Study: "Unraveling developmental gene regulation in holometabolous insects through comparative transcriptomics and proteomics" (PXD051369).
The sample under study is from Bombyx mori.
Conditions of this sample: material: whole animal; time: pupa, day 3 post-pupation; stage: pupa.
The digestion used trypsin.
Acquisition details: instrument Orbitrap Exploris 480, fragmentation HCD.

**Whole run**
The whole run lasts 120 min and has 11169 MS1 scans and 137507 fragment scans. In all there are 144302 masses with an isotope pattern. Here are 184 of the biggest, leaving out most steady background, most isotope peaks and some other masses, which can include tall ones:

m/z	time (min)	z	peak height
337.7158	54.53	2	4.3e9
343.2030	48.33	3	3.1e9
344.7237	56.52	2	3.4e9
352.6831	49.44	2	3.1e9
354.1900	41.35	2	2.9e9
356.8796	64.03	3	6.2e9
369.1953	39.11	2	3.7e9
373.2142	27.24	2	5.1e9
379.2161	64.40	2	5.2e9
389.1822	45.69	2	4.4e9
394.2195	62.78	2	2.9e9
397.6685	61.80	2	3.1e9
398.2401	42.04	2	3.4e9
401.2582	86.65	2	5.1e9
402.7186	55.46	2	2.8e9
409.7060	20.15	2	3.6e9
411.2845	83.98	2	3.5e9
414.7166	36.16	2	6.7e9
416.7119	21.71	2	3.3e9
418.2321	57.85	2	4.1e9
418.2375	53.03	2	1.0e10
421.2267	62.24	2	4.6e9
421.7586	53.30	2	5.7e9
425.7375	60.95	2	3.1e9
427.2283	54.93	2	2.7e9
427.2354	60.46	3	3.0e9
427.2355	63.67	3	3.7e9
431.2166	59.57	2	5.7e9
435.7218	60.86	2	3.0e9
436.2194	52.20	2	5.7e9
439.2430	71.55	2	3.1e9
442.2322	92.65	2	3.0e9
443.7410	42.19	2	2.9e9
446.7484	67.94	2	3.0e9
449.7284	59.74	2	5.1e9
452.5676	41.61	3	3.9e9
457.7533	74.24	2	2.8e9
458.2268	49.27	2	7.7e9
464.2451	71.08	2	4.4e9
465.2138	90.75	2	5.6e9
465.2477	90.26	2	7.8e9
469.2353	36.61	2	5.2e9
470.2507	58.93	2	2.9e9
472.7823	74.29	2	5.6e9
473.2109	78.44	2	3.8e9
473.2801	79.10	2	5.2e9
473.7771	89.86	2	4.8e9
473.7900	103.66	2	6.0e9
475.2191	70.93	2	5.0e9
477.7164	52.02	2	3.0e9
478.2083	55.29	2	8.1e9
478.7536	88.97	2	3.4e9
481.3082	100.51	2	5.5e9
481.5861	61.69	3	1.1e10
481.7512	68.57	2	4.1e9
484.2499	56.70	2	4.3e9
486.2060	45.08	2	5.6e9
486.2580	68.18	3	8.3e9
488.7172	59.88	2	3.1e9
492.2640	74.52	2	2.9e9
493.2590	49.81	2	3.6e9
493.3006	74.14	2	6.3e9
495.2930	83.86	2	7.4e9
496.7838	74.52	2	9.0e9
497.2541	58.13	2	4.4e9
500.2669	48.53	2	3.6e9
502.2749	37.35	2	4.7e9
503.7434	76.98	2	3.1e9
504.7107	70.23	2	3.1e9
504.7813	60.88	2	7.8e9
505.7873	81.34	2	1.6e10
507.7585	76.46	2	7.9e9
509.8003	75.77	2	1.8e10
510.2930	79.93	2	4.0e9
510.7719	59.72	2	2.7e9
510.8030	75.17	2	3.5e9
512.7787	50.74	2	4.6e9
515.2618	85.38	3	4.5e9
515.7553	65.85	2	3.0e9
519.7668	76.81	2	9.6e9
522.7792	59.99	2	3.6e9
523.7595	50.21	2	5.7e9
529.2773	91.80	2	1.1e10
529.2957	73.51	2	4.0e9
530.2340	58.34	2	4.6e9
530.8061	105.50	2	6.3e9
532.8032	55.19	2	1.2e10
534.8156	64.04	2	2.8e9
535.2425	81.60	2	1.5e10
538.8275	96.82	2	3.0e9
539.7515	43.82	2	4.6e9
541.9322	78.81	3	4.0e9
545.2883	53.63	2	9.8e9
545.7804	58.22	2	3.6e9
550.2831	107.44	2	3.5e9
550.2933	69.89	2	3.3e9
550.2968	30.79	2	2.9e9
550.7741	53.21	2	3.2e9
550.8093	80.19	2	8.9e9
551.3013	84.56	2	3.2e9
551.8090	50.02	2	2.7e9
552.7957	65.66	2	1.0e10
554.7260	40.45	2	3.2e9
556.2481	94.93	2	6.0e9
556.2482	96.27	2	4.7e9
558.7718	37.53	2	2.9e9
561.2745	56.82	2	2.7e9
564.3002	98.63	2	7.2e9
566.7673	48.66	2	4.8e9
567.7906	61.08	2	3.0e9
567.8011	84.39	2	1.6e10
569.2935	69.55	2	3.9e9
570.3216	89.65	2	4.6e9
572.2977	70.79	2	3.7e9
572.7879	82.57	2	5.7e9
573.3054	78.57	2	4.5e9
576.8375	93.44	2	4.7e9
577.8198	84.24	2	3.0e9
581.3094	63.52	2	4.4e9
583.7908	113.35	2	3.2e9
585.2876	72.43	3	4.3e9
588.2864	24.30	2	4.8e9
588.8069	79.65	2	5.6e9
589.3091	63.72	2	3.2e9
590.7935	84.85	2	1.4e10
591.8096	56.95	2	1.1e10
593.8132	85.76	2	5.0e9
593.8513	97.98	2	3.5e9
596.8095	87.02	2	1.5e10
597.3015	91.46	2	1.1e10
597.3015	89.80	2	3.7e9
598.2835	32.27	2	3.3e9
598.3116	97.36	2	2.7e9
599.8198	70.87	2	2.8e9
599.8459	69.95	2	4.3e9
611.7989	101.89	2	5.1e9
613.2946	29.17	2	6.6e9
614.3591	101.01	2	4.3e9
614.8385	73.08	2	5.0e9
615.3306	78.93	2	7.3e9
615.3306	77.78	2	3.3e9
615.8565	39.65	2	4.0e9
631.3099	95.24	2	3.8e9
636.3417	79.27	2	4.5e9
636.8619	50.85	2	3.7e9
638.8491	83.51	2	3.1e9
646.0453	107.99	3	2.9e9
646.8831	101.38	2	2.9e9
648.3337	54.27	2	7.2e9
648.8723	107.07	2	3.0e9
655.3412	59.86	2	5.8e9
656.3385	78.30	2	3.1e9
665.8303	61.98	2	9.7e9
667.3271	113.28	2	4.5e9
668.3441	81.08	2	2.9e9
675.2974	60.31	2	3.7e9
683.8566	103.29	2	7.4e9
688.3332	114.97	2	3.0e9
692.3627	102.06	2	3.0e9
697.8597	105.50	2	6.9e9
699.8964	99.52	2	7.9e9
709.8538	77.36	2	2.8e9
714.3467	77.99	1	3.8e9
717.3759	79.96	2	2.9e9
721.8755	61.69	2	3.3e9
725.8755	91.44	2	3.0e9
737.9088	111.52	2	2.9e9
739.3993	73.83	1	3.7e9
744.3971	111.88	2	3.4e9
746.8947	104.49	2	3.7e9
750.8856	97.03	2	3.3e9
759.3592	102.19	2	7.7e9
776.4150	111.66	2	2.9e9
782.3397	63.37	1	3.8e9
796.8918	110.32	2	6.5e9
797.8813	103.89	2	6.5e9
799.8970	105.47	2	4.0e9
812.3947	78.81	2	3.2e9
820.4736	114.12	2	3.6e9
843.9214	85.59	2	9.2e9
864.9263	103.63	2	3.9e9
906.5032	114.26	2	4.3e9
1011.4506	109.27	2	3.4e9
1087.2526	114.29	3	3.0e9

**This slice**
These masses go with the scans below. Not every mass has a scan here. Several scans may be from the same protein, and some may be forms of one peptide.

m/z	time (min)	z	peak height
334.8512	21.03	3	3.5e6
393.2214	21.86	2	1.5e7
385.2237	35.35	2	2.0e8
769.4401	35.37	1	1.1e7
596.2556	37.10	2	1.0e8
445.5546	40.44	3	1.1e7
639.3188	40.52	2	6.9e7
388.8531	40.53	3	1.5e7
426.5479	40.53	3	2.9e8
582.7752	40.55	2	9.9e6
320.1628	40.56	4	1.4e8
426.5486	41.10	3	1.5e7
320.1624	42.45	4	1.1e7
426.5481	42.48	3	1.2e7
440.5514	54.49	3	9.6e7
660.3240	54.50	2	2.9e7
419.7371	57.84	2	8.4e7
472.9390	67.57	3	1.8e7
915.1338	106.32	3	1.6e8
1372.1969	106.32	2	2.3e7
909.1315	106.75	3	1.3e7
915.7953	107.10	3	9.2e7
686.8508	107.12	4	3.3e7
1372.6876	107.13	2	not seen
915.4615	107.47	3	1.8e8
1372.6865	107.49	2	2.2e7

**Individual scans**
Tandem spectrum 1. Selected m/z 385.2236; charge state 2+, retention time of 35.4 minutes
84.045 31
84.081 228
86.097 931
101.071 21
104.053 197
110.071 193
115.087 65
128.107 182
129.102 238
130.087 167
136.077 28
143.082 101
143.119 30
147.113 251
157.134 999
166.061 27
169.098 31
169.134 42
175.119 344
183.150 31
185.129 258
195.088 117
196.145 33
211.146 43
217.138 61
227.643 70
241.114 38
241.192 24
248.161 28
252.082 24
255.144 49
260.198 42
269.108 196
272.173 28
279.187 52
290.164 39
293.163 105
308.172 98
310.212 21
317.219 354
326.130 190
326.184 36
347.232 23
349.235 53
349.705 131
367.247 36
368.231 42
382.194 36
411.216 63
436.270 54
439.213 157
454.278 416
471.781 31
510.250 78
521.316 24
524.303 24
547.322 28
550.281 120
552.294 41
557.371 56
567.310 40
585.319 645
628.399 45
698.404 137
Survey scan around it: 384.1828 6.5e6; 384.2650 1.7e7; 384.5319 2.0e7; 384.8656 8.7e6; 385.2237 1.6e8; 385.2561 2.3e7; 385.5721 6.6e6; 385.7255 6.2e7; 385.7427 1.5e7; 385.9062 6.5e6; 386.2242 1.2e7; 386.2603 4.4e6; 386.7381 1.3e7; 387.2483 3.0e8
Assignments: 157.134 [a2+]; 86.097 [immonium L/I]; 585.319 [y5+]; 454.278 [y4+]; 317.219 [y3+]; 185.129 [b2+]; 147.113 [y1+]; 129.102 [y1-H2O+]; 84.081 [immonium K-NH3]; 104.053 [immonium M]; 269.108 [internal-MH]; 110.071 [immonium H]; 326.130 [internal-MHG]; 130.087 [y1-NH3+]; 439.213 [internal-LMHG]; 698.404 [y6+]; 349.705 [y6++]; 195.088 [internal-HG]; 293.163 [y5++]; 308.172 [internal-HGL]; 510.250 [b5+]; 227.643 [y4++]; 436.270 [y4-H2O+]; 260.198 [y2+]; 241.114 [internal-MH-CO]; 382.194 [internal-LMH]
Possible peptides:
* ALMHGLK: 99%
Protein: Juvenile hormone binding protein (brP2095, Q402D4)

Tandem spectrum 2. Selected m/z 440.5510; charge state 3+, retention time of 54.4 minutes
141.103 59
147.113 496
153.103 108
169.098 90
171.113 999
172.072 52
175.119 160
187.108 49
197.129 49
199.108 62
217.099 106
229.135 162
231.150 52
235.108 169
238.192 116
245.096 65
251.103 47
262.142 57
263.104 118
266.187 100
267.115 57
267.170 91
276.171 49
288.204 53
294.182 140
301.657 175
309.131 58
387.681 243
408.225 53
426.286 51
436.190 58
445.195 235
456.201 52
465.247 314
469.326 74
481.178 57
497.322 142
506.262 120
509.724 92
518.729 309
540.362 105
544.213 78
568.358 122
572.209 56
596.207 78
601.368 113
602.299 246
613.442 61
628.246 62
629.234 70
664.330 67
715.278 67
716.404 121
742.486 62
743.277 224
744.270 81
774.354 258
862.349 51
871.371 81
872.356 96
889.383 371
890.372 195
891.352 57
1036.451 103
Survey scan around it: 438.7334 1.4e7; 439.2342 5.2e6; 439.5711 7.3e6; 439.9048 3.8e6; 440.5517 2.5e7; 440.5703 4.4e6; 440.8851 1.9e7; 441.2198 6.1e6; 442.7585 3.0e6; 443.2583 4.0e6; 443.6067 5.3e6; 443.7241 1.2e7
Assignments: 147.113 [y1+]; 889.383 [y8+]; 465.247 [y4+]; 518.729 [y9++]; 774.354 [y7+]; 387.681 [y7++]; 445.195 [y8++]; 301.657 [y5++]; 235.108 [internal-FD-CO]; 294.182 [y2+]; 263.104 [internal-FD]; 1036.451 [y9+]; 266.187 [b2-H2O+]; 872.356 [y8-NH3+]; 509.724 [y9-H2O++]; 267.170 [b2-NH3+]; 871.371 [y8-H2O+]; 309.131 [internal-HGN]; 436.190 [y8-H2O++]; 408.225 [y3+]; 456.201 [internal-HGNF]; 172.072 [internal-GN]; 276.171 [y2-H2O+]
Possible peptides:
* [Acetyl]-LKFDGDHGNFK: 90%
Protein: Juvenile hormone binding protein (brP2095, Q402D4)

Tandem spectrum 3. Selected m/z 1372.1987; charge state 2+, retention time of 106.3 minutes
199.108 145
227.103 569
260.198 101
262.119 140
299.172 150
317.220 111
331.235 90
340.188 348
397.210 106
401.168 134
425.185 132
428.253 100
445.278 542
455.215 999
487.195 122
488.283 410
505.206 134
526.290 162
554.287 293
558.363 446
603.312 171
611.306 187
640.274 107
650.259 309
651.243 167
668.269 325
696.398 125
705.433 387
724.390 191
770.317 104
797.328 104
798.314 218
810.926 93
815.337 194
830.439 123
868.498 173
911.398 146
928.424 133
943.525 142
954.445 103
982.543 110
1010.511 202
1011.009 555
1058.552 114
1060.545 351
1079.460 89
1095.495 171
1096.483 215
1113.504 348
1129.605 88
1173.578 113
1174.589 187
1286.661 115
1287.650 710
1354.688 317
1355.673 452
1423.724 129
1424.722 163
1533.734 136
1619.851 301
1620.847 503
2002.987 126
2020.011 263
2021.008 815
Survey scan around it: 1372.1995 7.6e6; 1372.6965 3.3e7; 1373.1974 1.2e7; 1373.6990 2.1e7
Assignments: 1620.847 [y15+ 13C]; 488.283 [y5+]; 1619.851 [y15+]; 2020.011 [y19+]; 1010.511 [y19++]; 724.390 [b7+]; 603.312 [y6+]; 1424.722 [y13+ 13C]; 943.525 [y9+]; 1423.724 [y13+]; 2002.987 [y19-NH3+]; 696.398 [a7+]; 830.439 [y8+]; 1286.661 [y12+]; 1058.552 [y10+]; 1173.578 [y11+]; 317.220 [y3+]; 397.210 [b4+]; 260.198 [y2+]
Possible peptides:
* GIPELDVPSTDPVHLDDINIDGNGLK: 98%
Protein: Juvenile hormone binding protein (brP2095, Q402D4)

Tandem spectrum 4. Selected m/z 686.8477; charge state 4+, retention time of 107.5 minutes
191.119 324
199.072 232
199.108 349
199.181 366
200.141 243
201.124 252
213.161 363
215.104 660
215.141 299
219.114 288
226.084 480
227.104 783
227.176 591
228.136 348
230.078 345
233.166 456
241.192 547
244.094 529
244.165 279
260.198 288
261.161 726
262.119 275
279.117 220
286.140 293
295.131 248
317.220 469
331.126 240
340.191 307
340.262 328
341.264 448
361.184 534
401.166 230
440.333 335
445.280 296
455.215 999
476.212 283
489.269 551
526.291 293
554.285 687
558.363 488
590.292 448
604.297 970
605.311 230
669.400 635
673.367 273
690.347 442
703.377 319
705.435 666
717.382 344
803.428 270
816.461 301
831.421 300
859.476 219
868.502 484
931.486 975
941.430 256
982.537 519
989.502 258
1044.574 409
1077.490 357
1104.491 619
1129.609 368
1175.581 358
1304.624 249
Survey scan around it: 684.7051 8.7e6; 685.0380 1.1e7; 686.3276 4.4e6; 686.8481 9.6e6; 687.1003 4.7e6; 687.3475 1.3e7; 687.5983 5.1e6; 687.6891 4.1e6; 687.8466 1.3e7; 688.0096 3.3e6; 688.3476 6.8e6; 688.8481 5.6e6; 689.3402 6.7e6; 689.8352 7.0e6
Against scan 3, the neutral mass is about 0.98 Da heavier. Recurring here: scan 3's y2+ and y3+. Moved by the same mass: that scan's y5+ to 489.269, y6+ to 604.297, y8+ to 831.421.
Assignments: 604.297 [y6+]; 489.269 [y5+]; 317.220 [y3+]; 717.382 [y7+]; 831.421 [y8+]; 260.198 [y2+]; 803.428 [b8-H2O+]
Possible peptides:
* GIPELDVPSTDPVHLDDINIDGN[Deamidated]GLK: 60%
Protein: Juvenile hormone binding protein (brP2095, Q402D4), if the peptide is right

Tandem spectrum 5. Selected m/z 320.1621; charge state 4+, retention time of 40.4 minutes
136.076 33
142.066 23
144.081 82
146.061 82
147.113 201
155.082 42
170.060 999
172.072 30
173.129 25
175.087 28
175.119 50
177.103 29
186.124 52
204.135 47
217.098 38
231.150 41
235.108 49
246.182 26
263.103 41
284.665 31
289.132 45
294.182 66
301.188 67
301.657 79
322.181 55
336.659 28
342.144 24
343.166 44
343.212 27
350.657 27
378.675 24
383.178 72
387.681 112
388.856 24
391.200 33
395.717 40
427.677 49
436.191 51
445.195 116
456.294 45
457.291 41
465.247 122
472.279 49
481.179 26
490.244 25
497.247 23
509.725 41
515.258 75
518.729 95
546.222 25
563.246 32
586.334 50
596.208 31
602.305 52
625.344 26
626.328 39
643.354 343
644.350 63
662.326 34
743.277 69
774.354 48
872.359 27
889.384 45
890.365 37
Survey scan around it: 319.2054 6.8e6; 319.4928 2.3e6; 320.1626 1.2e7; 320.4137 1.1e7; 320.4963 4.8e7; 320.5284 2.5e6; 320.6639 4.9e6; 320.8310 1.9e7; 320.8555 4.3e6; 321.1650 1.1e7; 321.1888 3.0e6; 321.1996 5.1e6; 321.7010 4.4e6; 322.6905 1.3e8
Compared with scan 2, the neutral mass is about 42.01 Da lighter. Recurring here: scan 2's y2+, y4+, y5++, y7+, y7++, y8+, y8++ and y9++.
Assignments: 147.113 [y1+]; 465.247 [y4+]; 445.195 [y8++]; 387.681 [y7++]; 518.729 [y9++]; 301.657 [y5++]; 294.182 [y2+]; 186.124 [b3-H2O++]; 602.305 [y5+]; 436.191 [y8-H2O++]; 774.354 [y7+]; 889.384 [y8+]; 509.725 [y9-H2O++]; 391.200 [y3-NH3+]; 350.657 [y6-NH3++]; 872.359 [y8-NH3+]; 388.856 [y10+++]; 378.675 [y7-H2O++]
Possible peptides:
* LKFDGDHGNFK: 99%
Protein: Juvenile hormone binding protein (brP2095, Q402D4)

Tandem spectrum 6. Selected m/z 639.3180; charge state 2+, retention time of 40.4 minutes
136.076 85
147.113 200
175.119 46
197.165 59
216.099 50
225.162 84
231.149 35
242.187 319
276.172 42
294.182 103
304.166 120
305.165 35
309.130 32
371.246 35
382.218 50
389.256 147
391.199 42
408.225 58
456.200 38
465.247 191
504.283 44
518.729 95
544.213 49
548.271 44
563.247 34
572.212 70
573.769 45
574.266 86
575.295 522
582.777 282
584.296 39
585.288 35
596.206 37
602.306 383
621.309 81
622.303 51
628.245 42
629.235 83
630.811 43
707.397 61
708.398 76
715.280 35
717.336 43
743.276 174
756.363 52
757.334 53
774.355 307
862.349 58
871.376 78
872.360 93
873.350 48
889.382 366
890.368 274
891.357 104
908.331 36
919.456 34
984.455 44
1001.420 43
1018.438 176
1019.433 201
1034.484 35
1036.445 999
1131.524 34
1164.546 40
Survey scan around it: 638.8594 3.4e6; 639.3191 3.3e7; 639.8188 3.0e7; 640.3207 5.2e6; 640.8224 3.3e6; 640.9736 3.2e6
Same neutral mass as scan 5, in a different charge state and at about the same time. Shared peaks include scan 5's y1+, y2+, y4+, y5+, y7+, y8+ and y9++.
Assignments: 1036.445 [y9+]; 602.306 [y5+]; 889.382 [y8+]; 242.187 [b2+]; 774.355 [y7+]; 582.777 [y10++]; 1019.433 [y9-NH3+]; 147.113 [y1+]; 465.247 [y4+]; 1018.438 [y9-H2O+]; 389.256 [b3+]; 294.182 [y2+]; 518.729 [y9++]; 872.360 [y8-NH3+]; 574.266 [y10-NH3++]; 225.162 [b2-NH3+]; 871.376 [y8-H2O+]; 408.225 [y3+]; 757.334 [y7-NH3+]; 573.769 [y10-H2O++]; 504.283 [b4+]; 984.455 [b9+]; 717.336 [y6+]; 630.811 [parent-NH3++]; 276.172 [y2-H2O+]; 391.199 [y3-NH3+]; 1164.546 [y10+]; 456.200 [internal-HGNF]; 371.246 [b3-H2O+]; 1131.524 [b10+]; 309.130 [internal-HGN]
Possible peptides:
* LKFDGDHGNFK: 99%
Protein: Juvenile hormone binding protein (brP2095, Q402D4)

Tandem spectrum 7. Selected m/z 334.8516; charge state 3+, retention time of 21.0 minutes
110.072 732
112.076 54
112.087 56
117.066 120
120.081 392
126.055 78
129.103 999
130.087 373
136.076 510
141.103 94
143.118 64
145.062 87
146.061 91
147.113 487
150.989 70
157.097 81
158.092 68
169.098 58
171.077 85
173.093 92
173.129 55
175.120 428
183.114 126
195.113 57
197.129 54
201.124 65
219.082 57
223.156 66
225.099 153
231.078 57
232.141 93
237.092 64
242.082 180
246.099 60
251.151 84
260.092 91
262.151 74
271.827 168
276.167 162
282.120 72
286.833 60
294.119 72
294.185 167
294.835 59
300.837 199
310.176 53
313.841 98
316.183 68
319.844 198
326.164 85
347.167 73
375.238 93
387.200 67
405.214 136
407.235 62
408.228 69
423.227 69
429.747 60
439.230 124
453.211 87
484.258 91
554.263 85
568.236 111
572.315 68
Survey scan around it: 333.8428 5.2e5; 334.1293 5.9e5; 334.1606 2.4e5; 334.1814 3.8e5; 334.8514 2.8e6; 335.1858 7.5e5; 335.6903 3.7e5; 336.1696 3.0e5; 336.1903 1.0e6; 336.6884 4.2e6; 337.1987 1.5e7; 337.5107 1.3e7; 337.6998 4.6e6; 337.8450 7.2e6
Assignments: 129.103 [y1-H2O+]; 110.072 [immonium H]; 147.113 [y1+]; 120.081 [immonium F]; 130.087 [y1-NH3+]; 294.185 [y2+]; 405.214 [y3-H2O+]; 117.066 [a2+]; 145.062 [b2+]; 282.120 [b3+]; 423.227 [y3+]; 429.747 [y6++]; 286.833 [y6+++]
Possible peptides:
* GSHLK[Carbamidomethyl]EFK: 60%
* GSH[Carbamidomethyl]LKEFK: 5%
The peaks do not settle the modification site.
Protein: Juvenile hormone binding protein (brP2095, Q402D4), if the peptide is right

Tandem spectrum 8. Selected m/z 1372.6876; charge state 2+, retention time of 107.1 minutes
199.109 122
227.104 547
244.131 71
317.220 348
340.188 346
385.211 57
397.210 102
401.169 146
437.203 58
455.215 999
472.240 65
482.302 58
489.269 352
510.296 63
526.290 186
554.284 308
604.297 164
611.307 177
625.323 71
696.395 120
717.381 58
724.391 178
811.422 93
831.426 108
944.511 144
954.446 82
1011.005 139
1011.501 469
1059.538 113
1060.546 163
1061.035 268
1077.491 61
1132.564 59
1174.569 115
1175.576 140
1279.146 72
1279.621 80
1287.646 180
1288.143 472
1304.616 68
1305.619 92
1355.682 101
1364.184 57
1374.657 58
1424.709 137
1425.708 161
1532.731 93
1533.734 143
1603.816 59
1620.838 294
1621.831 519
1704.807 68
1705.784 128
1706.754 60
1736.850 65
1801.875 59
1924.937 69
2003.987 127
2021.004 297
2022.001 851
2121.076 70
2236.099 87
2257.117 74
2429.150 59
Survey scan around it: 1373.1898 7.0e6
Relative to scan 3, this peptide measures about 0.98 Da heavier. The peaks in common include scan 3's b4+, b7+ and y3+. Moved by the same mass: that scan's y5+ to 489.269, y6+ to 604.297, y8+ to 831.426, y9+ to 944.511, y10+ to 1059.538.
Assignments: 455.215 [internal-PELD]; 1621.831 [y15+ 13C]; 489.269 [y5+]; 317.220 [y3+]; 340.188 [internal-IPE]; 554.284 [internal-PELDV]; 2021.004 [y19+]; 1620.838 [y15+]; 1287.646 [y12+]; 724.391 [b7+]; 604.297 [y6+]; 1425.708 [y13+ 13C]; 401.169 [internal-PSTD]; 944.511 [y9+]; 1175.576 [y11+ 13C]; 1011.005 [y19++]; 1424.709 [y13+]; 696.395 [a7+]; 1174.569 [y11+]; 1059.538 [y10+]; 831.426 [y8+]; 397.210 [b4+]; 625.323 [b6+]; 472.240 [y5-NH3+]; 510.296 [b5+]; 1603.816 [y15-NH3+]; 482.302 [a5+]; 717.381 [y7+]; 385.211 [internal-VPST]; 1364.184 [parent-NH3++]
Possible peptides:
* GIPELDVPSTDPVHLDDINIDGN[Deamidated]GLK: 95%
Protein: Juvenile hormone binding protein (brP2095, Q402D4)

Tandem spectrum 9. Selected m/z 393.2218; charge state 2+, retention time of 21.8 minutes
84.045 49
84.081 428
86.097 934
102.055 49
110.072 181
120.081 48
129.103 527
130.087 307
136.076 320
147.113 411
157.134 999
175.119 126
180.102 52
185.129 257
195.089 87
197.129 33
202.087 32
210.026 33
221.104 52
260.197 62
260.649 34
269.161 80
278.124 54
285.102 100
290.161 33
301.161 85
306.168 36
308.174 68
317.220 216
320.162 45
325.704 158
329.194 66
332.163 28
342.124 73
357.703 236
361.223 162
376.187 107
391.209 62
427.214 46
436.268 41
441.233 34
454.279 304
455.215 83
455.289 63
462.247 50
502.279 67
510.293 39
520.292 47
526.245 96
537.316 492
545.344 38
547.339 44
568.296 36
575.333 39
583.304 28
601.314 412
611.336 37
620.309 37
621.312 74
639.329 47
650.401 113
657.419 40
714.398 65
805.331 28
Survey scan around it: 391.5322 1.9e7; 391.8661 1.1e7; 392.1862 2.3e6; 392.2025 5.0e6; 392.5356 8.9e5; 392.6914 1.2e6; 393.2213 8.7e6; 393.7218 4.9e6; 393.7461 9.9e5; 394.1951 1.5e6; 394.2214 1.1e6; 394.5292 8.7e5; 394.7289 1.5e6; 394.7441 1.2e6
Against scan 1, the neutral mass is about 16.00 Da heavier. Recurring here: scan 1's b2+, y1+, y2+, y3+ and y4+. Shifted by that mass, divided by the ion's charge: that scan's b5+ to 526.245, y5+ to 601.314, y5++ to 301.161, y6+ to 714.398, y6++ to 357.703.
Assignments: 157.134 [a2+]; 86.097 [immonium L/I]; 129.103 [y1-H2O+]; 537.316 [y5-CH4SO+]; 84.081 [immonium K-NH3]; 601.314 [y5+]; 147.113 [y1+]; 130.087 [y1-NH3+]; 454.279 [y4+]; 185.129 [b2+]; 357.703 [y6++]; 317.220 [y3+]; 110.072 [immonium H]; 361.223 [parent-CH4SO++]; 325.704 [y6-CH4SO++]; 650.401 [y6-CH4SO+]; 285.102 [internal-M[Oxidation]H]; 526.245 [b5+]; 195.089 [internal-HG]; 301.161 [y5++]; 269.161 [y5-CH4SO++]; 342.124 [internal-M[Oxidation]HG]; 308.174 [internal-HGL]; 714.398 [y6+]; 260.197 [y2+]; 462.247 [b5-CH4SO+]; 639.329 [b6+]; 436.268 [y4-H2O+]; 575.333 [b6-CH4SO+]; 611.336 [a6+]; 332.163 [b3+]
Possible peptides:
* ALM[Oxidation]HGLK: 99%
Protein: Juvenile hormone binding protein (brP2095, Q402D4)

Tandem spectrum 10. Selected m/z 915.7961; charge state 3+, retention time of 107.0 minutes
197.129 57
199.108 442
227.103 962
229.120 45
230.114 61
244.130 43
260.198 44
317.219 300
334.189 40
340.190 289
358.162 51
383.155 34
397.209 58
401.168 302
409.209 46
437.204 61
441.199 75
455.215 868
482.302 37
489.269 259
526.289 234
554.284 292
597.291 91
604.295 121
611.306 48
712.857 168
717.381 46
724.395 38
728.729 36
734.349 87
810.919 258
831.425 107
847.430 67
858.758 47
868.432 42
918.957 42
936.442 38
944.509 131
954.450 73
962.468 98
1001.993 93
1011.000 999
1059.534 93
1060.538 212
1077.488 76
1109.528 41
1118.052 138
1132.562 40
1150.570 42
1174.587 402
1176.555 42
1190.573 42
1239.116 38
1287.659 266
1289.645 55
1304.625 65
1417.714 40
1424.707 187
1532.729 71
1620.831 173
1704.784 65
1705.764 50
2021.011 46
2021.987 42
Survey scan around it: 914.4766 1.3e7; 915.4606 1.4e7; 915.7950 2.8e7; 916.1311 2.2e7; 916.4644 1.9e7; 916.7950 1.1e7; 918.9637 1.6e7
Assignments: 1011.000 [y19++]; 227.103 [internal-PE]; 455.215 [internal-PELD]; 199.108 [internal-PE-CO]; 1174.587 [y22++]; 401.168 [internal-PSTD]; 317.219 [y3+]; 554.284 [internal-PELDV]; 340.190 [internal-IPE]; 1287.659 [y12+]; 489.269 [y5+]; 810.919 [y15++]; 1060.538 [y20++]; 1424.707 [y13+]; 1620.831 [y15+]; 712.857 [y13++]; 1118.052 [y21++]; 944.509 [y9+]; 604.295 [y6+]; 831.425 [y8+]; 962.468 [y18++]; 1001.993 [y19-H2O++]; 1059.534 [y10+]; 597.291 [internal-PSTDPV]; 397.209 [b4+]; 197.129 [internal-VP]; 358.162 [internal-ELD]; 858.758 [y24+++]; 717.381 [y7+]; 229.120 [internal-LD]; 260.198 [y2+]; 918.957 [y17++]; 868.432 [y16++]; 1109.528 [y21-NH3++]; 334.189 [internal-PVH]; 1239.116 [y23++]; 724.395 [b7+]
Possible peptides:
* GIPELDVPSTDPVHLDDINIDGN[Deamidated]GLK isolated at M+1: 40%
Protein: Juvenile hormone binding protein (brP2095, Q402D4), if the peptide is right

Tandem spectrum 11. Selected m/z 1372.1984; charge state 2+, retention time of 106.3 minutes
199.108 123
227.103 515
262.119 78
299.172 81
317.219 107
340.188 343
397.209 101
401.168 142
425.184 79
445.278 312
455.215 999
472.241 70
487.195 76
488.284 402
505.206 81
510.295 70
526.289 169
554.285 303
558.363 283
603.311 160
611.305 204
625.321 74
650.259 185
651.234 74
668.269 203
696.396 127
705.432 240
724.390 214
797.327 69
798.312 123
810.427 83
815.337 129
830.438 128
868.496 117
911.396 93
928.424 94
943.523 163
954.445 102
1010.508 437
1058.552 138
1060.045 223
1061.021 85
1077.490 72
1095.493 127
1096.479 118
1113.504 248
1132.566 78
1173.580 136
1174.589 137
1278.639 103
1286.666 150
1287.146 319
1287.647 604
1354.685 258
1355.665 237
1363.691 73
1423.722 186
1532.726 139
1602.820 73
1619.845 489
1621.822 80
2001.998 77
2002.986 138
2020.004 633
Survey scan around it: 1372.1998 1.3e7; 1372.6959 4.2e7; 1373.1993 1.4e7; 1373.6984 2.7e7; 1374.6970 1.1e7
Same precursor as scan 3 and at about the same time. The peaks in common include that scan's y9+, y10+, y11+, y12+, y13+, y15+, y19+ and y19++.
Assignments: 455.215 [internal-PELD]; 2020.004 [y19+]; 1287.647 [y24++ 13C]; 1619.845 [y15+]; 1010.508 [y19++]; 488.284 [y5+]; 340.188 [internal-IPE]; 1287.146 [y24++]; 554.285 [internal-PELDV]; 1060.045 [y20++]; 724.390 [b7+]; 1423.722 [y13+]; 943.523 [y9+]; 603.311 [y6+]; 1286.666 [y12+]; 401.168 [internal-PSTD]; 2002.986 [y19-NH3+]; 1058.552 [y10+]; 1174.589 [y11+ 13C]; 1173.580 [y11+]; 830.438 [y8+]; 696.396 [a7+]; 317.219 [y3+]; 1278.639 [y24-NH3++]; 397.209 [b4+]; 810.427 [y15++]; 2001.998 [y19-H2O+]; 625.321 [b6+]; 1602.820 [y15-NH3+]; 1363.691 [parent-NH3++]; 510.295 [b5+]
Possible peptides:
* GIPELDVPSTDPVHLDDINIDGNGLK: 99%
Protein: Juvenile hormone binding protein (brP2095, Q402D4)

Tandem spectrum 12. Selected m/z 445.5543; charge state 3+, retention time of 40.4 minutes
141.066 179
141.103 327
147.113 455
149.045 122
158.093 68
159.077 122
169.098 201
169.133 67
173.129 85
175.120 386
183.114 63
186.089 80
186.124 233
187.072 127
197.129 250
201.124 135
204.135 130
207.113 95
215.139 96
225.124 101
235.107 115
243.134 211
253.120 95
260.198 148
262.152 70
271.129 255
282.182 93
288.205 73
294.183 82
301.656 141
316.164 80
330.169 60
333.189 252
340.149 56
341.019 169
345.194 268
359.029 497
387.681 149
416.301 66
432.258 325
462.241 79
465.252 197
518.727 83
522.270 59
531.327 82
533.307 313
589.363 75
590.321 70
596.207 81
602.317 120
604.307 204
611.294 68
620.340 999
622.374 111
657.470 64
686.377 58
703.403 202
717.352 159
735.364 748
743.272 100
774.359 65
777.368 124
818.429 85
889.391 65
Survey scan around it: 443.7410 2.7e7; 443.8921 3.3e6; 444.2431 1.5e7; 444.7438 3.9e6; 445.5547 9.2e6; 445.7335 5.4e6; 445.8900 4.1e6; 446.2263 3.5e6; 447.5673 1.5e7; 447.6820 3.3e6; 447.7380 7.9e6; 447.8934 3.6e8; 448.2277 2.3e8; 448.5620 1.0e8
Assignments: none made
Possible peptides: unidentified

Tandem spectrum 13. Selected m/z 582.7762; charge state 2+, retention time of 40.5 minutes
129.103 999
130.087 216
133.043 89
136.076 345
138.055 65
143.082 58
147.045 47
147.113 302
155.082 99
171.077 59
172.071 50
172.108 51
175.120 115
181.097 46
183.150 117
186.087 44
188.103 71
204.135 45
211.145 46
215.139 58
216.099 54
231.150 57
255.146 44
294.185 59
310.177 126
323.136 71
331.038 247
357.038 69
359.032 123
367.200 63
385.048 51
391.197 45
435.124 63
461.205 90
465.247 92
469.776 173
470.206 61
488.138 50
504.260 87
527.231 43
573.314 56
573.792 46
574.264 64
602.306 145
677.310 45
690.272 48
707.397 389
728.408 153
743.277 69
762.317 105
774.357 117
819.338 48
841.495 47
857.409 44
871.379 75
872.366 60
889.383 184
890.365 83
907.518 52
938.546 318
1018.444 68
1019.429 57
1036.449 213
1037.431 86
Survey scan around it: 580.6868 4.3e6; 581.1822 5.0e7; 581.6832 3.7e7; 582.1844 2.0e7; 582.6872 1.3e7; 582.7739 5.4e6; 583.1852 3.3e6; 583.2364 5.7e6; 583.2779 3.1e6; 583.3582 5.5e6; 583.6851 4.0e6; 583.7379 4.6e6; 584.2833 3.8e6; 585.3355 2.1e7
Relative to scan 5, the neutral mass is about 113.08 Da lighter. The two peak together, so the shorter may have broken off the longer in the ion source. The peaks in common include that scan's y1+, y2+, y4+, y5+, y7+ and y8+.
Assignments: 129.103 [y1-H2O+]; 147.113 [y1+]; 130.087 [y1-NH3+]; 1036.449 [y9+]; 889.383 [y8+]; 602.306 [y5+]; 774.357 [y7+]; 465.247 [y4+]; 871.379 [b8+]; 1018.444 [b9+]; 574.264 [parent-NH3++]; 872.366 [y8-NH3+]; 294.185 [y2+]; 1019.429 [y9-NH3+]; 391.197 [b3+]
Possible peptides:
* KFDGDHGNFK: 99%
Protein: Juvenile hormone binding protein (brP2095, Q402D4)

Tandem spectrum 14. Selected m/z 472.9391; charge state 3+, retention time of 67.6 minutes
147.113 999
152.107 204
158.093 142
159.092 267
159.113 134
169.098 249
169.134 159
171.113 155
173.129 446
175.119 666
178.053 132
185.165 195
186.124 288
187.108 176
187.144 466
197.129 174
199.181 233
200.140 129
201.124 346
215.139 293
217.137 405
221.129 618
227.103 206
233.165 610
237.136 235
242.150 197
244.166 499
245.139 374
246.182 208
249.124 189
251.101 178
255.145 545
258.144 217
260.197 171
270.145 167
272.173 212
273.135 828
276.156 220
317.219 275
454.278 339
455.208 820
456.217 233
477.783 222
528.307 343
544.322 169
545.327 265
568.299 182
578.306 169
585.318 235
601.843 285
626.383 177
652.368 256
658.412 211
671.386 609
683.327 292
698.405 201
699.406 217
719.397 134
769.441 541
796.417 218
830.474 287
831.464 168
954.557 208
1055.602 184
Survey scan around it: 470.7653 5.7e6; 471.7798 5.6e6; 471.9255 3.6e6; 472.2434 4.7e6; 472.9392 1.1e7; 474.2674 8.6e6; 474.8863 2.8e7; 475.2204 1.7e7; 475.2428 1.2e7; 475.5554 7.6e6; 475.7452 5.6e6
Against scan 1, the neutral mass is about 647.36 Da heavier. Recurring here: scan 1's y1+, y2+, y3+, y4+, y5+ and y6+.
Assignments: 147.113 [y1+]; 769.441 [y7+]; 187.144 [a2+]; 528.307 [y9++]; 454.278 [y4+]; 215.139 [b2+]; 601.843 [y10++]; 317.219 [y3+]; 652.368 [y11++]; 585.318 [y5+]; 477.783 [y8++]; 954.557 [y8+]; 698.405 [y6+]; 1055.602 [y9+]; 197.129 [b2-H2O+]; 260.197 [y2+]; 159.113 [y3++]
Possible peptides:
* LTFTK[Carbamidomethyl]ALMHGLK: 90%
Protein: Juvenile hormone binding protein (brP2095, Q402D4)

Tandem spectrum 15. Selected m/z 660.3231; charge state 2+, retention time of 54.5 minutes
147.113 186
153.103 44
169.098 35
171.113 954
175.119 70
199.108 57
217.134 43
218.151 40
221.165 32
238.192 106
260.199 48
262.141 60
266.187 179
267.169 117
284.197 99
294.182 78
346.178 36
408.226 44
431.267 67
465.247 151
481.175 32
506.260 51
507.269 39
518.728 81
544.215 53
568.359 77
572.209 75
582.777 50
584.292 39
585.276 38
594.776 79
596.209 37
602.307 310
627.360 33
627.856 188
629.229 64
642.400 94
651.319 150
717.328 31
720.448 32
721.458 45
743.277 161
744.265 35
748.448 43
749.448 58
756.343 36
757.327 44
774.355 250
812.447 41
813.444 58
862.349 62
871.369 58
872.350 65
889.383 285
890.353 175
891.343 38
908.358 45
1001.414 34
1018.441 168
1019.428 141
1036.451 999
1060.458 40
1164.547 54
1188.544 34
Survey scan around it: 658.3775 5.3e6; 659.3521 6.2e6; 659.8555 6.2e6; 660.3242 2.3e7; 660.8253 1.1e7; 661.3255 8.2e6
The same neutral mass as scan 2, at another charge and at about the same time. Recurring here: that scan's y1+, y2+, y3+, y4+, y7+, y8+, y9+ and y9++.
Assignments: 1036.451 [y9+]; 602.307 [y5+]; 889.383 [y8+]; 774.355 [y7+]; 147.113 [y1+]; 266.187 [b2-H2O+]; 1018.441 [y9-H2O+]; 465.247 [y4+]; 651.319 [parent-H2O++]; 1019.428 [y9-NH3+]; 267.169 [b2-NH3+]; 284.197 [b2+]; 518.728 [y9++]; 294.182 [y2+]; 431.267 [b3+]; 872.350 [y8-NH3+]; 871.369 [y8-H2O+]; 1164.547 [y10+]; 582.777 [y10++]; 408.226 [y3+]; 757.327 [y7-NH3+]; 585.276 [y5-NH3+]; 756.343 [y7-H2O+]; 717.328 [y6+]
Possible peptides:
* [Acetyl]-LKFDGDHGNFK: 85%
Protein: Juvenile hormone binding protein (brP2095, Q402D4)

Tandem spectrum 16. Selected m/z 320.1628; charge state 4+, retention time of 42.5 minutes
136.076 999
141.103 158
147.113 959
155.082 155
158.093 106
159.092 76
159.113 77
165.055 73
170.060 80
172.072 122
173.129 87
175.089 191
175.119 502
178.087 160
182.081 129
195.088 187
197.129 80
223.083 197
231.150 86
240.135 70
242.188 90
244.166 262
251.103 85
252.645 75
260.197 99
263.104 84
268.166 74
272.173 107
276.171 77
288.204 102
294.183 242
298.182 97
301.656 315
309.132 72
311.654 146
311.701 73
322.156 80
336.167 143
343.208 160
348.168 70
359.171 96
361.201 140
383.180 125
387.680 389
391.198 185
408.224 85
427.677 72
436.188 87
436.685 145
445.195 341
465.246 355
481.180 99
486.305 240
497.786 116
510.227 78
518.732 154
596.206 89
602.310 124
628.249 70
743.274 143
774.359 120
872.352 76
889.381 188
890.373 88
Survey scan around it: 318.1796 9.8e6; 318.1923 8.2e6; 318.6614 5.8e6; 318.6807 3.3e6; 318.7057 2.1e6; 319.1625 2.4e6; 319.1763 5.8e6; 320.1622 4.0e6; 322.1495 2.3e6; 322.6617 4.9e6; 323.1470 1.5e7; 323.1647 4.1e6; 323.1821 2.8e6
Same neutral mass as scan 6, in a different charge state, but 2 min later. Recurring here: that scan's y1+, y2+, y3+, y4+, y5+, y7+, y8+ and y9++.
Assignments: 147.113 [y1+]; 387.680 [y7++]; 465.246 [y4+]; 445.195 [y8++]; 301.656 [y5++]; 294.183 [y2+]; 889.381 [y8+]; 391.198 [y3-NH3+]; 518.732 [y9++]; 436.685 [y8-NH3++]; 602.310 [y5+]; 774.359 [y7+]; 359.171 [y6++]; 242.188 [b2+]; 436.188 [y8-H2O++]; 408.224 [y3+]; 276.171 [y2-H2O+]; 872.352 [y8-NH3+]; 252.645 [b4++]; 309.132 [internal-HGN]
Possible peptides:
* LKFDGDHGNFK: 99%
Protein: Juvenile hormone binding protein (brP2095, Q402D4)

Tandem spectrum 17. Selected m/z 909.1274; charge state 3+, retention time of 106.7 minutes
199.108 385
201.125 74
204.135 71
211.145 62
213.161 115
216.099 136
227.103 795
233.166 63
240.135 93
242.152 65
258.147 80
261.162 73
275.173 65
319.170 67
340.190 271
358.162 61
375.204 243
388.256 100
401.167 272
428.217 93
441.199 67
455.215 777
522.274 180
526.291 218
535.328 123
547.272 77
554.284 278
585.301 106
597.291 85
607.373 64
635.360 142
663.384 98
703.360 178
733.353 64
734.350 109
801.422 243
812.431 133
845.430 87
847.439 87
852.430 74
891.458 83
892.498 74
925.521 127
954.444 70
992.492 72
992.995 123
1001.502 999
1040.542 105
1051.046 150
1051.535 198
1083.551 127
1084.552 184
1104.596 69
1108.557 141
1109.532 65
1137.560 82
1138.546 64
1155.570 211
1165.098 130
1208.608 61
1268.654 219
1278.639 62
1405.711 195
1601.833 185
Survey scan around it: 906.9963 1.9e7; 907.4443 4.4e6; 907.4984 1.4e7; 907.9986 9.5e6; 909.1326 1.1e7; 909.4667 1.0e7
Assignments: 1001.502 [y19++]; 455.215 [internal-PELD]; 554.284 [internal-PELDV]; 401.167 [internal-PSTD]; 340.190 [internal-IPE]; 801.422 [y15++]; 1268.654 [y12+]; 1155.570 [y11+]; 1405.711 [y13+]; 1601.833 [y15+]; 703.360 [y13++]; 1051.046 [y20++]; 1108.557 [y21++]; 812.431 [y8+]; 1165.098 [y22++]; 925.521 [y9+]; 992.995 [y19-NH3++]; 585.301 [y6+]; 1040.542 [y10+]; 597.291 [internal-PSTDPV]; 1137.560 [y11-H2O+]; 852.430 [y24+++]; 992.492 [y19-H2O++]; 1138.546 [y11-NH3+]; 358.162 [internal-ELD]
Possible peptides:
* GIPELDVPSTDPVHLDDINID[Dehydrated]GNGLK: 35%
Protein: Juvenile hormone binding protein (brP2095, Q402D4), if the peptide is right

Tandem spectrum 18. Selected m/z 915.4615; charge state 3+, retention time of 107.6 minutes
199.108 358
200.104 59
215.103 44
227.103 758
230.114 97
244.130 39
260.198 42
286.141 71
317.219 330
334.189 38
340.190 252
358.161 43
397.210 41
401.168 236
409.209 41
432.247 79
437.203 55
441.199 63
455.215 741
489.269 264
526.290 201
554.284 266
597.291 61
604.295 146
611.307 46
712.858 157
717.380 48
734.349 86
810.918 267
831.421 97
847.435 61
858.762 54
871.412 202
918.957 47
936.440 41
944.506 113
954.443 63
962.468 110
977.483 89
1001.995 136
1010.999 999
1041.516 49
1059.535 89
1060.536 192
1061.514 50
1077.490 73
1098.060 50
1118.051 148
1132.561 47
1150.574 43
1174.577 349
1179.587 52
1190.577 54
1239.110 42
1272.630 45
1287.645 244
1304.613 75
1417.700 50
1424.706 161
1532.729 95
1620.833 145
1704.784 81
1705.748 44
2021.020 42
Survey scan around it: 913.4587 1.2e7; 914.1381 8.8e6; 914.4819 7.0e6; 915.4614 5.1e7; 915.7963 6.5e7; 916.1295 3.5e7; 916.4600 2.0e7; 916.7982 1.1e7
The same neutral mass as scan 8, at another charge and at about the same time. Shared peaks include that scan's y7+, y8+, y9+, y10+, y12+, y13+, y15+ and y19++.
Assignments: 1010.999 [y19++]; 227.103 [internal-PE]; 455.215 [internal-PELD]; 199.108 [internal-PE-CO]; 317.219 [y3+]; 810.918 [y15++]; 554.284 [internal-PELDV]; 489.269 [y5+]; 340.190 [internal-IPE]; 1287.645 [y12+]; 401.168 [internal-PSTD]; 1060.536 [y20++]; 1424.706 [y13+]; 712.858 [y13++]; 1118.051 [y21++]; 604.295 [y6+]; 1620.833 [y15+]; 1001.995 [y19-H2O++]; 944.506 [y9+]; 962.468 [y18++]; 831.421 [y8+]; 1059.535 [y10+]; 432.247 [y4+]; 286.141 [internal-PST]; 597.291 [internal-PSTDPV]; 858.762 [y24+++]; 1041.516 [y10-H2O+]; 717.380 [y7+]; 918.957 [y17++]; 215.103 [internal-DV]; 358.161 [internal-ELD]; 1239.110 [y23++]; 260.198 [y2+]; 397.210 [b4+]; 334.189 [internal-PVH]
Possible peptides:
* GIPELDVPSTDPVHLDDINIDGN[Deamidated]GLK: 99%
Protein: Juvenile hormone binding protein (brP2095, Q402D4)

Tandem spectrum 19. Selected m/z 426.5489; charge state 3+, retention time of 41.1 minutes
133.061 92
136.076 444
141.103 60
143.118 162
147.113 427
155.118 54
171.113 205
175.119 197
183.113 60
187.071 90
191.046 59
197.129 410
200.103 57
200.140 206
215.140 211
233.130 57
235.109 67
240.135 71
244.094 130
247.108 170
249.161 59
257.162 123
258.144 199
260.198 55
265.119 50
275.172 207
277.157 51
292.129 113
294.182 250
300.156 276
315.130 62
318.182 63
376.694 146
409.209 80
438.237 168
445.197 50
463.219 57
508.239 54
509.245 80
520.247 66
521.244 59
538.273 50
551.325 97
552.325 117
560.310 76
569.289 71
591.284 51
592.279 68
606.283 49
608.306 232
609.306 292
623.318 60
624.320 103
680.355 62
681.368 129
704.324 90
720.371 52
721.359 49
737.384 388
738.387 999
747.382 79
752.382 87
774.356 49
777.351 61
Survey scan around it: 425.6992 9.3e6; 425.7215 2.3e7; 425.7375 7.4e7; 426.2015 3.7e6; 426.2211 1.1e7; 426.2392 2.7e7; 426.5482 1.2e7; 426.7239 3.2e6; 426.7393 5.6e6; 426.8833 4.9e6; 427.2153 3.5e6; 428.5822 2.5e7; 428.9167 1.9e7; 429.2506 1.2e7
Same neutral mass as scan 16, in a different charge state. Recurring here: scan 16's y1+, y2+, y7+ and y8++.
Assignments: 147.113 [y1+]; 294.182 [y2+]; 233.130 [y4++]; 277.157 [y2-NH3+]; 445.197 [y8++]; 774.356 [y7+]
Possible peptides:
* LKFDGDHGNFK: 90%
Protein: Juvenile hormone binding protein (brP2095, Q402D4)

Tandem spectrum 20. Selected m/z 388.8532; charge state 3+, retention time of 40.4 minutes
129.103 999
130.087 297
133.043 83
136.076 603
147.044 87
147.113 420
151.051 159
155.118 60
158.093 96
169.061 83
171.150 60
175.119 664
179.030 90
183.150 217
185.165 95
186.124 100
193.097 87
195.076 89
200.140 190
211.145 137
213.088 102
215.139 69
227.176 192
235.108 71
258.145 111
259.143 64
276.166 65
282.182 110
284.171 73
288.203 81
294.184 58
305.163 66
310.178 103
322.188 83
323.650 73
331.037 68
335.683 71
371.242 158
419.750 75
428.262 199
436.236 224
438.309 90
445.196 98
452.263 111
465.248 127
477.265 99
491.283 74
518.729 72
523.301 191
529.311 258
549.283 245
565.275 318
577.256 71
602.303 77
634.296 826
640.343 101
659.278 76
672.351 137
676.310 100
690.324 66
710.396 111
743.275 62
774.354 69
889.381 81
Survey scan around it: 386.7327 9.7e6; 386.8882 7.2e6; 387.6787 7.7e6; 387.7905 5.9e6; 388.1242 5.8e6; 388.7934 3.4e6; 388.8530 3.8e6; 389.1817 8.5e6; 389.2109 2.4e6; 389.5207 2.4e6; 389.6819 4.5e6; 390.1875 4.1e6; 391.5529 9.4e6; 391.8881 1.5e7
The same neutral mass as scan 13, in a different charge state and at about the same time. Shared peaks include scan 13's y1+, y2+, y4+, y5+, y7+ and y8+.
Assignments: 129.103 [y1-H2O+]; 147.113 [y1+]; 130.087 [y1-NH3+]; 465.248 [y4+]; 445.196 [y8++]; 889.381 [y8+]; 602.303 [y5+]; 518.729 [y9++]; 774.354 [y7+]; 259.143 [b2-NH3+]; 294.184 [y2+]
Possible peptides:
* KFDGDHGNFK: 90%
Protein: Juvenile hormone binding protein (brP2095, Q402D4)

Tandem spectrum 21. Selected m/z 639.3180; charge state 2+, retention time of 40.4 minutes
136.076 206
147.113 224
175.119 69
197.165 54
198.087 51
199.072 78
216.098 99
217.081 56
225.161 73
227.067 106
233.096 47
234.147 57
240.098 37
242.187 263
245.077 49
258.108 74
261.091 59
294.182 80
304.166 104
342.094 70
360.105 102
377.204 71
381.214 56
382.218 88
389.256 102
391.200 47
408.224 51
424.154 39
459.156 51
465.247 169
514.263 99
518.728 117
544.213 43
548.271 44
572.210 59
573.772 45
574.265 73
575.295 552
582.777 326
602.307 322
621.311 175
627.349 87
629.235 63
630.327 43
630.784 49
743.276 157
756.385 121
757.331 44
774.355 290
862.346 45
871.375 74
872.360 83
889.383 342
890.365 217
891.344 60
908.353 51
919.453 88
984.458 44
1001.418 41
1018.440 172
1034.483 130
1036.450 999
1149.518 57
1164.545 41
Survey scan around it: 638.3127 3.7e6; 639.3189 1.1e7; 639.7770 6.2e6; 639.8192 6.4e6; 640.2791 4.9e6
Same precursor as scan 6 and at about the same time. Shared peaks include scan 6's y4+, y5+, y7+, y8+, y9+, y9++, y10+ and y10++.
Assignments: 1036.450 [y9+]; 889.383 [y8+]; 582.777 [y10++]; 602.307 [y5+]; 774.355 [y7+]; 242.187 [b2+]; 147.113 [y1+]; 1018.440 [y9-H2O+]; 465.247 [y4+]; 518.728 [y9++]; 389.256 [b3+]; 872.360 [y8-NH3+]; 294.182 [y2+]; 871.375 [y8-H2O+]; 225.161 [b2-NH3+]; 574.265 [y10-NH3++]; 408.224 [y3+]; 391.200 [y3-NH3+]; 573.772 [y10-H2O++]; 984.458 [b9+]; 757.331 [y7-NH3+]; 1164.545 [y10+]
Possible peptides:
* LKFDGDHGNFK: 99%
Protein: Juvenile hormone binding protein (brP2095, Q402D4)

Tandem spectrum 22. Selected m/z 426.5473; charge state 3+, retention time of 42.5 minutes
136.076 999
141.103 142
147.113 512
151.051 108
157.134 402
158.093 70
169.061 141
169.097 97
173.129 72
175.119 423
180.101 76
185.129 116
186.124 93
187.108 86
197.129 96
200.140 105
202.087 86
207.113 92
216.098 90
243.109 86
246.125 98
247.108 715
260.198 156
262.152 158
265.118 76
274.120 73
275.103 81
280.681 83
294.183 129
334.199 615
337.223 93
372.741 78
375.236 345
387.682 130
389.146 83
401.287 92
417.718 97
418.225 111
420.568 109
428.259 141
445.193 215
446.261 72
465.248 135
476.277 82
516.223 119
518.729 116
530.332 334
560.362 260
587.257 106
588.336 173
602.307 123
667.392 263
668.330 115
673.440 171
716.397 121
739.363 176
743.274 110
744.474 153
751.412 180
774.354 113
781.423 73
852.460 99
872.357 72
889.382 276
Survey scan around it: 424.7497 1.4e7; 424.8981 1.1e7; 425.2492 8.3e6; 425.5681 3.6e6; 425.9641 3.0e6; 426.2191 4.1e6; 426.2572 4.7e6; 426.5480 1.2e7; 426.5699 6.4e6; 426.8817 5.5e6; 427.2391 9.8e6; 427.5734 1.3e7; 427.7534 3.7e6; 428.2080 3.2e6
The same neutral mass as scan 5, at another charge, but 2 min later. Shared peaks include that scan's y2+, y4+, y5+, y7+, y7++, y8+, y8++ and y9++.
Assignments: 147.113 [y1+]; 889.382 [y8+]; 445.193 [y8++]; 465.248 [y4+]; 387.682 [y7++]; 294.183 [y2+]; 602.307 [y5+]; 518.729 [y9++]; 774.354 [y7+]; 186.124 [b3-H2O++]; 872.357 [y8-NH3+]
Possible peptides:
* LKFDGDHGNFK: 99%
Protein: Juvenile hormone binding protein (brP2095, Q402D4)

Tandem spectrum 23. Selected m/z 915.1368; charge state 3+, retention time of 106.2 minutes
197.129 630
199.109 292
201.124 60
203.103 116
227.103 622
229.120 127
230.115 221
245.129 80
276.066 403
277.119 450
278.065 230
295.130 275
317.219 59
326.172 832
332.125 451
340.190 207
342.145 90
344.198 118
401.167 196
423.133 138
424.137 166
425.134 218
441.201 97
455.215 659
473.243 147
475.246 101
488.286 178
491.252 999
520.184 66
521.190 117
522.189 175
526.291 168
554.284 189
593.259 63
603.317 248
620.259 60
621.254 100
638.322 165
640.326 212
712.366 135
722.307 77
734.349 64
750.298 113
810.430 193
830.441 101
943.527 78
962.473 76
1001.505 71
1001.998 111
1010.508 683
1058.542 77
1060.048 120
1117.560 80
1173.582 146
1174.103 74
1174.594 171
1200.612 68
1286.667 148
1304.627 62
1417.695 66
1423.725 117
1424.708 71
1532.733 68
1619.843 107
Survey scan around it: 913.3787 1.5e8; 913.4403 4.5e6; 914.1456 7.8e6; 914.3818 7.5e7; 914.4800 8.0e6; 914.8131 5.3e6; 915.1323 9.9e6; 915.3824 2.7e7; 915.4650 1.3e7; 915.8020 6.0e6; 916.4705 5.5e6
Same neutral mass as scan 3, at another charge and at about the same time. Shared peaks include that scan's y8+, y9+, y10+, y11+, y12+, y13+, y15+ and y19++.
Assignments: 1010.508 [y19++]; 455.215 [internal-PELD]; 603.317 [y6+]; 340.190 [internal-IPE]; 401.167 [internal-PSTD]; 810.430 [y15++]; 554.284 [internal-PELDV]; 488.286 [y5+]; 1174.594 [y22++ 13C]; 1286.667 [y12+]; 1173.582 [y11+]; 712.366 [y13++]; 1060.048 [y20++]; 1423.725 [y13+]; 1001.998 [y19-NH3++]; 1619.843 [y15+]; 830.441 [y8+]; 1117.560 [y21++]; 943.527 [y9+]; 1058.542 [y10+]; 1174.103 [y22++]; 1001.505 [y19-H2O++]; 317.219 [y3+]
Possible peptides:
* GIPELDVPSTDPVHLDDINIDGNGLK: 99%
Protein: Juvenile hormone binding protein (brP2095, Q402D4)

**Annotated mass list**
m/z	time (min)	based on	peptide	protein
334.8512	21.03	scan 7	GSHLK[Carbamidomethyl]EFK (uncertain)	Juvenile hormone binding protein (Q402D4), if the peptide is right
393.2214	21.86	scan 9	ALM[Oxidation]HGLK	Juvenile hormone binding protein (Q402D4)
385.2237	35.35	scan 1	ALMHGLK	Juvenile hormone binding protein (Q402D4)
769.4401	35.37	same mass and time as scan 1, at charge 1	ALMHGLK	Juvenile hormone binding protein (Q402D4)
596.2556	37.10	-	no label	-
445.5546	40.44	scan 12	no label	-
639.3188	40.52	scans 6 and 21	LKFDGDHGNFK	Juvenile hormone binding protein (Q402D4)
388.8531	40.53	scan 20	KFDGDHGNFK	Juvenile hormone binding protein (Q402D4)
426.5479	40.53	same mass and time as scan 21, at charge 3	LKFDGDHGNFK	Juvenile hormone binding protein (Q402D4)
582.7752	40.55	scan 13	KFDGDHGNFK	Juvenile hormone binding protein (Q402D4)
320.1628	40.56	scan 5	LKFDGDHGNFK	Juvenile hormone binding protein (Q402D4)
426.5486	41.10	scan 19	LKFDGDHGNFK	Juvenile hormone binding protein (Q402D4)
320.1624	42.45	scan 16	LKFDGDHGNFK	Juvenile hormone binding protein (Q402D4)
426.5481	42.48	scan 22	LKFDGDHGNFK	Juvenile hormone binding protein (Q402D4)
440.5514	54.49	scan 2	[Acetyl]-LKFDGDHGNFK	Juvenile hormone binding protein (Q402D4)
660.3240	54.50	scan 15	[Acetyl]-LKFDGDHGNFK	Juvenile hormone binding protein (Q402D4)
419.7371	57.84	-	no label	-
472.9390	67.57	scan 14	LTFTK[Carbamidomethyl]ALMHGLK	Juvenile hormone binding protein (Q402D4)
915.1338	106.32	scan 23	GIPELDVPSTDPVHLDDINIDGNGLK	Juvenile hormone binding protein (Q402D4)
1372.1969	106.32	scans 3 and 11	GIPELDVPSTDPVHLDDINIDGNGLK	Juvenile hormone binding protein (Q402D4)
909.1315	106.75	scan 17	GIPELDVPSTDPVHLDDINID[Dehydrated]GNGLK (only a guess)	Juvenile hormone binding protein (Q402D4), if the peptide is right
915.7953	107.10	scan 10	GIPELDVPSTDPVHLDDINIDGN[Deamidated]GLK isolated at M+1 (only a guess)	Juvenile hormone binding protein (Q402D4), if the peptide is right
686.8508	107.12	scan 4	GIPELDVPSTDPVHLDDINIDGN[Deamidated]GLK (uncertain)	Juvenile hormone binding protein (Q402D4), if the peptide is right
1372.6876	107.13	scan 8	GIPELDVPSTDPVHLDDINIDGN[Deamidated]GLK	Juvenile hormone binding protein (Q402D4)
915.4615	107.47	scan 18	GIPELDVPSTDPVHLDDINIDGN[Deamidated]GLK	Juvenile hormone binding protein (Q402D4)
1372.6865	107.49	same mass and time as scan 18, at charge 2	GIPELDVPSTDPVHLDDINIDGN[Deamidated]GLK	Juvenile hormone binding protein (Q402D4)

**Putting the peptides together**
- Scans 1, 2, 3, 5, 6, 8, 9, 11, 13, 14, 15, 16, 18, 19, 20, 21, 22 and 23: 5 peptides of Juvenile hormone binding protein (brP2095, Q402D4). These scans cover residues 55-92 and 101-111 of its 249 residues. Scans 4, 7, 10 and 17 may belong here too.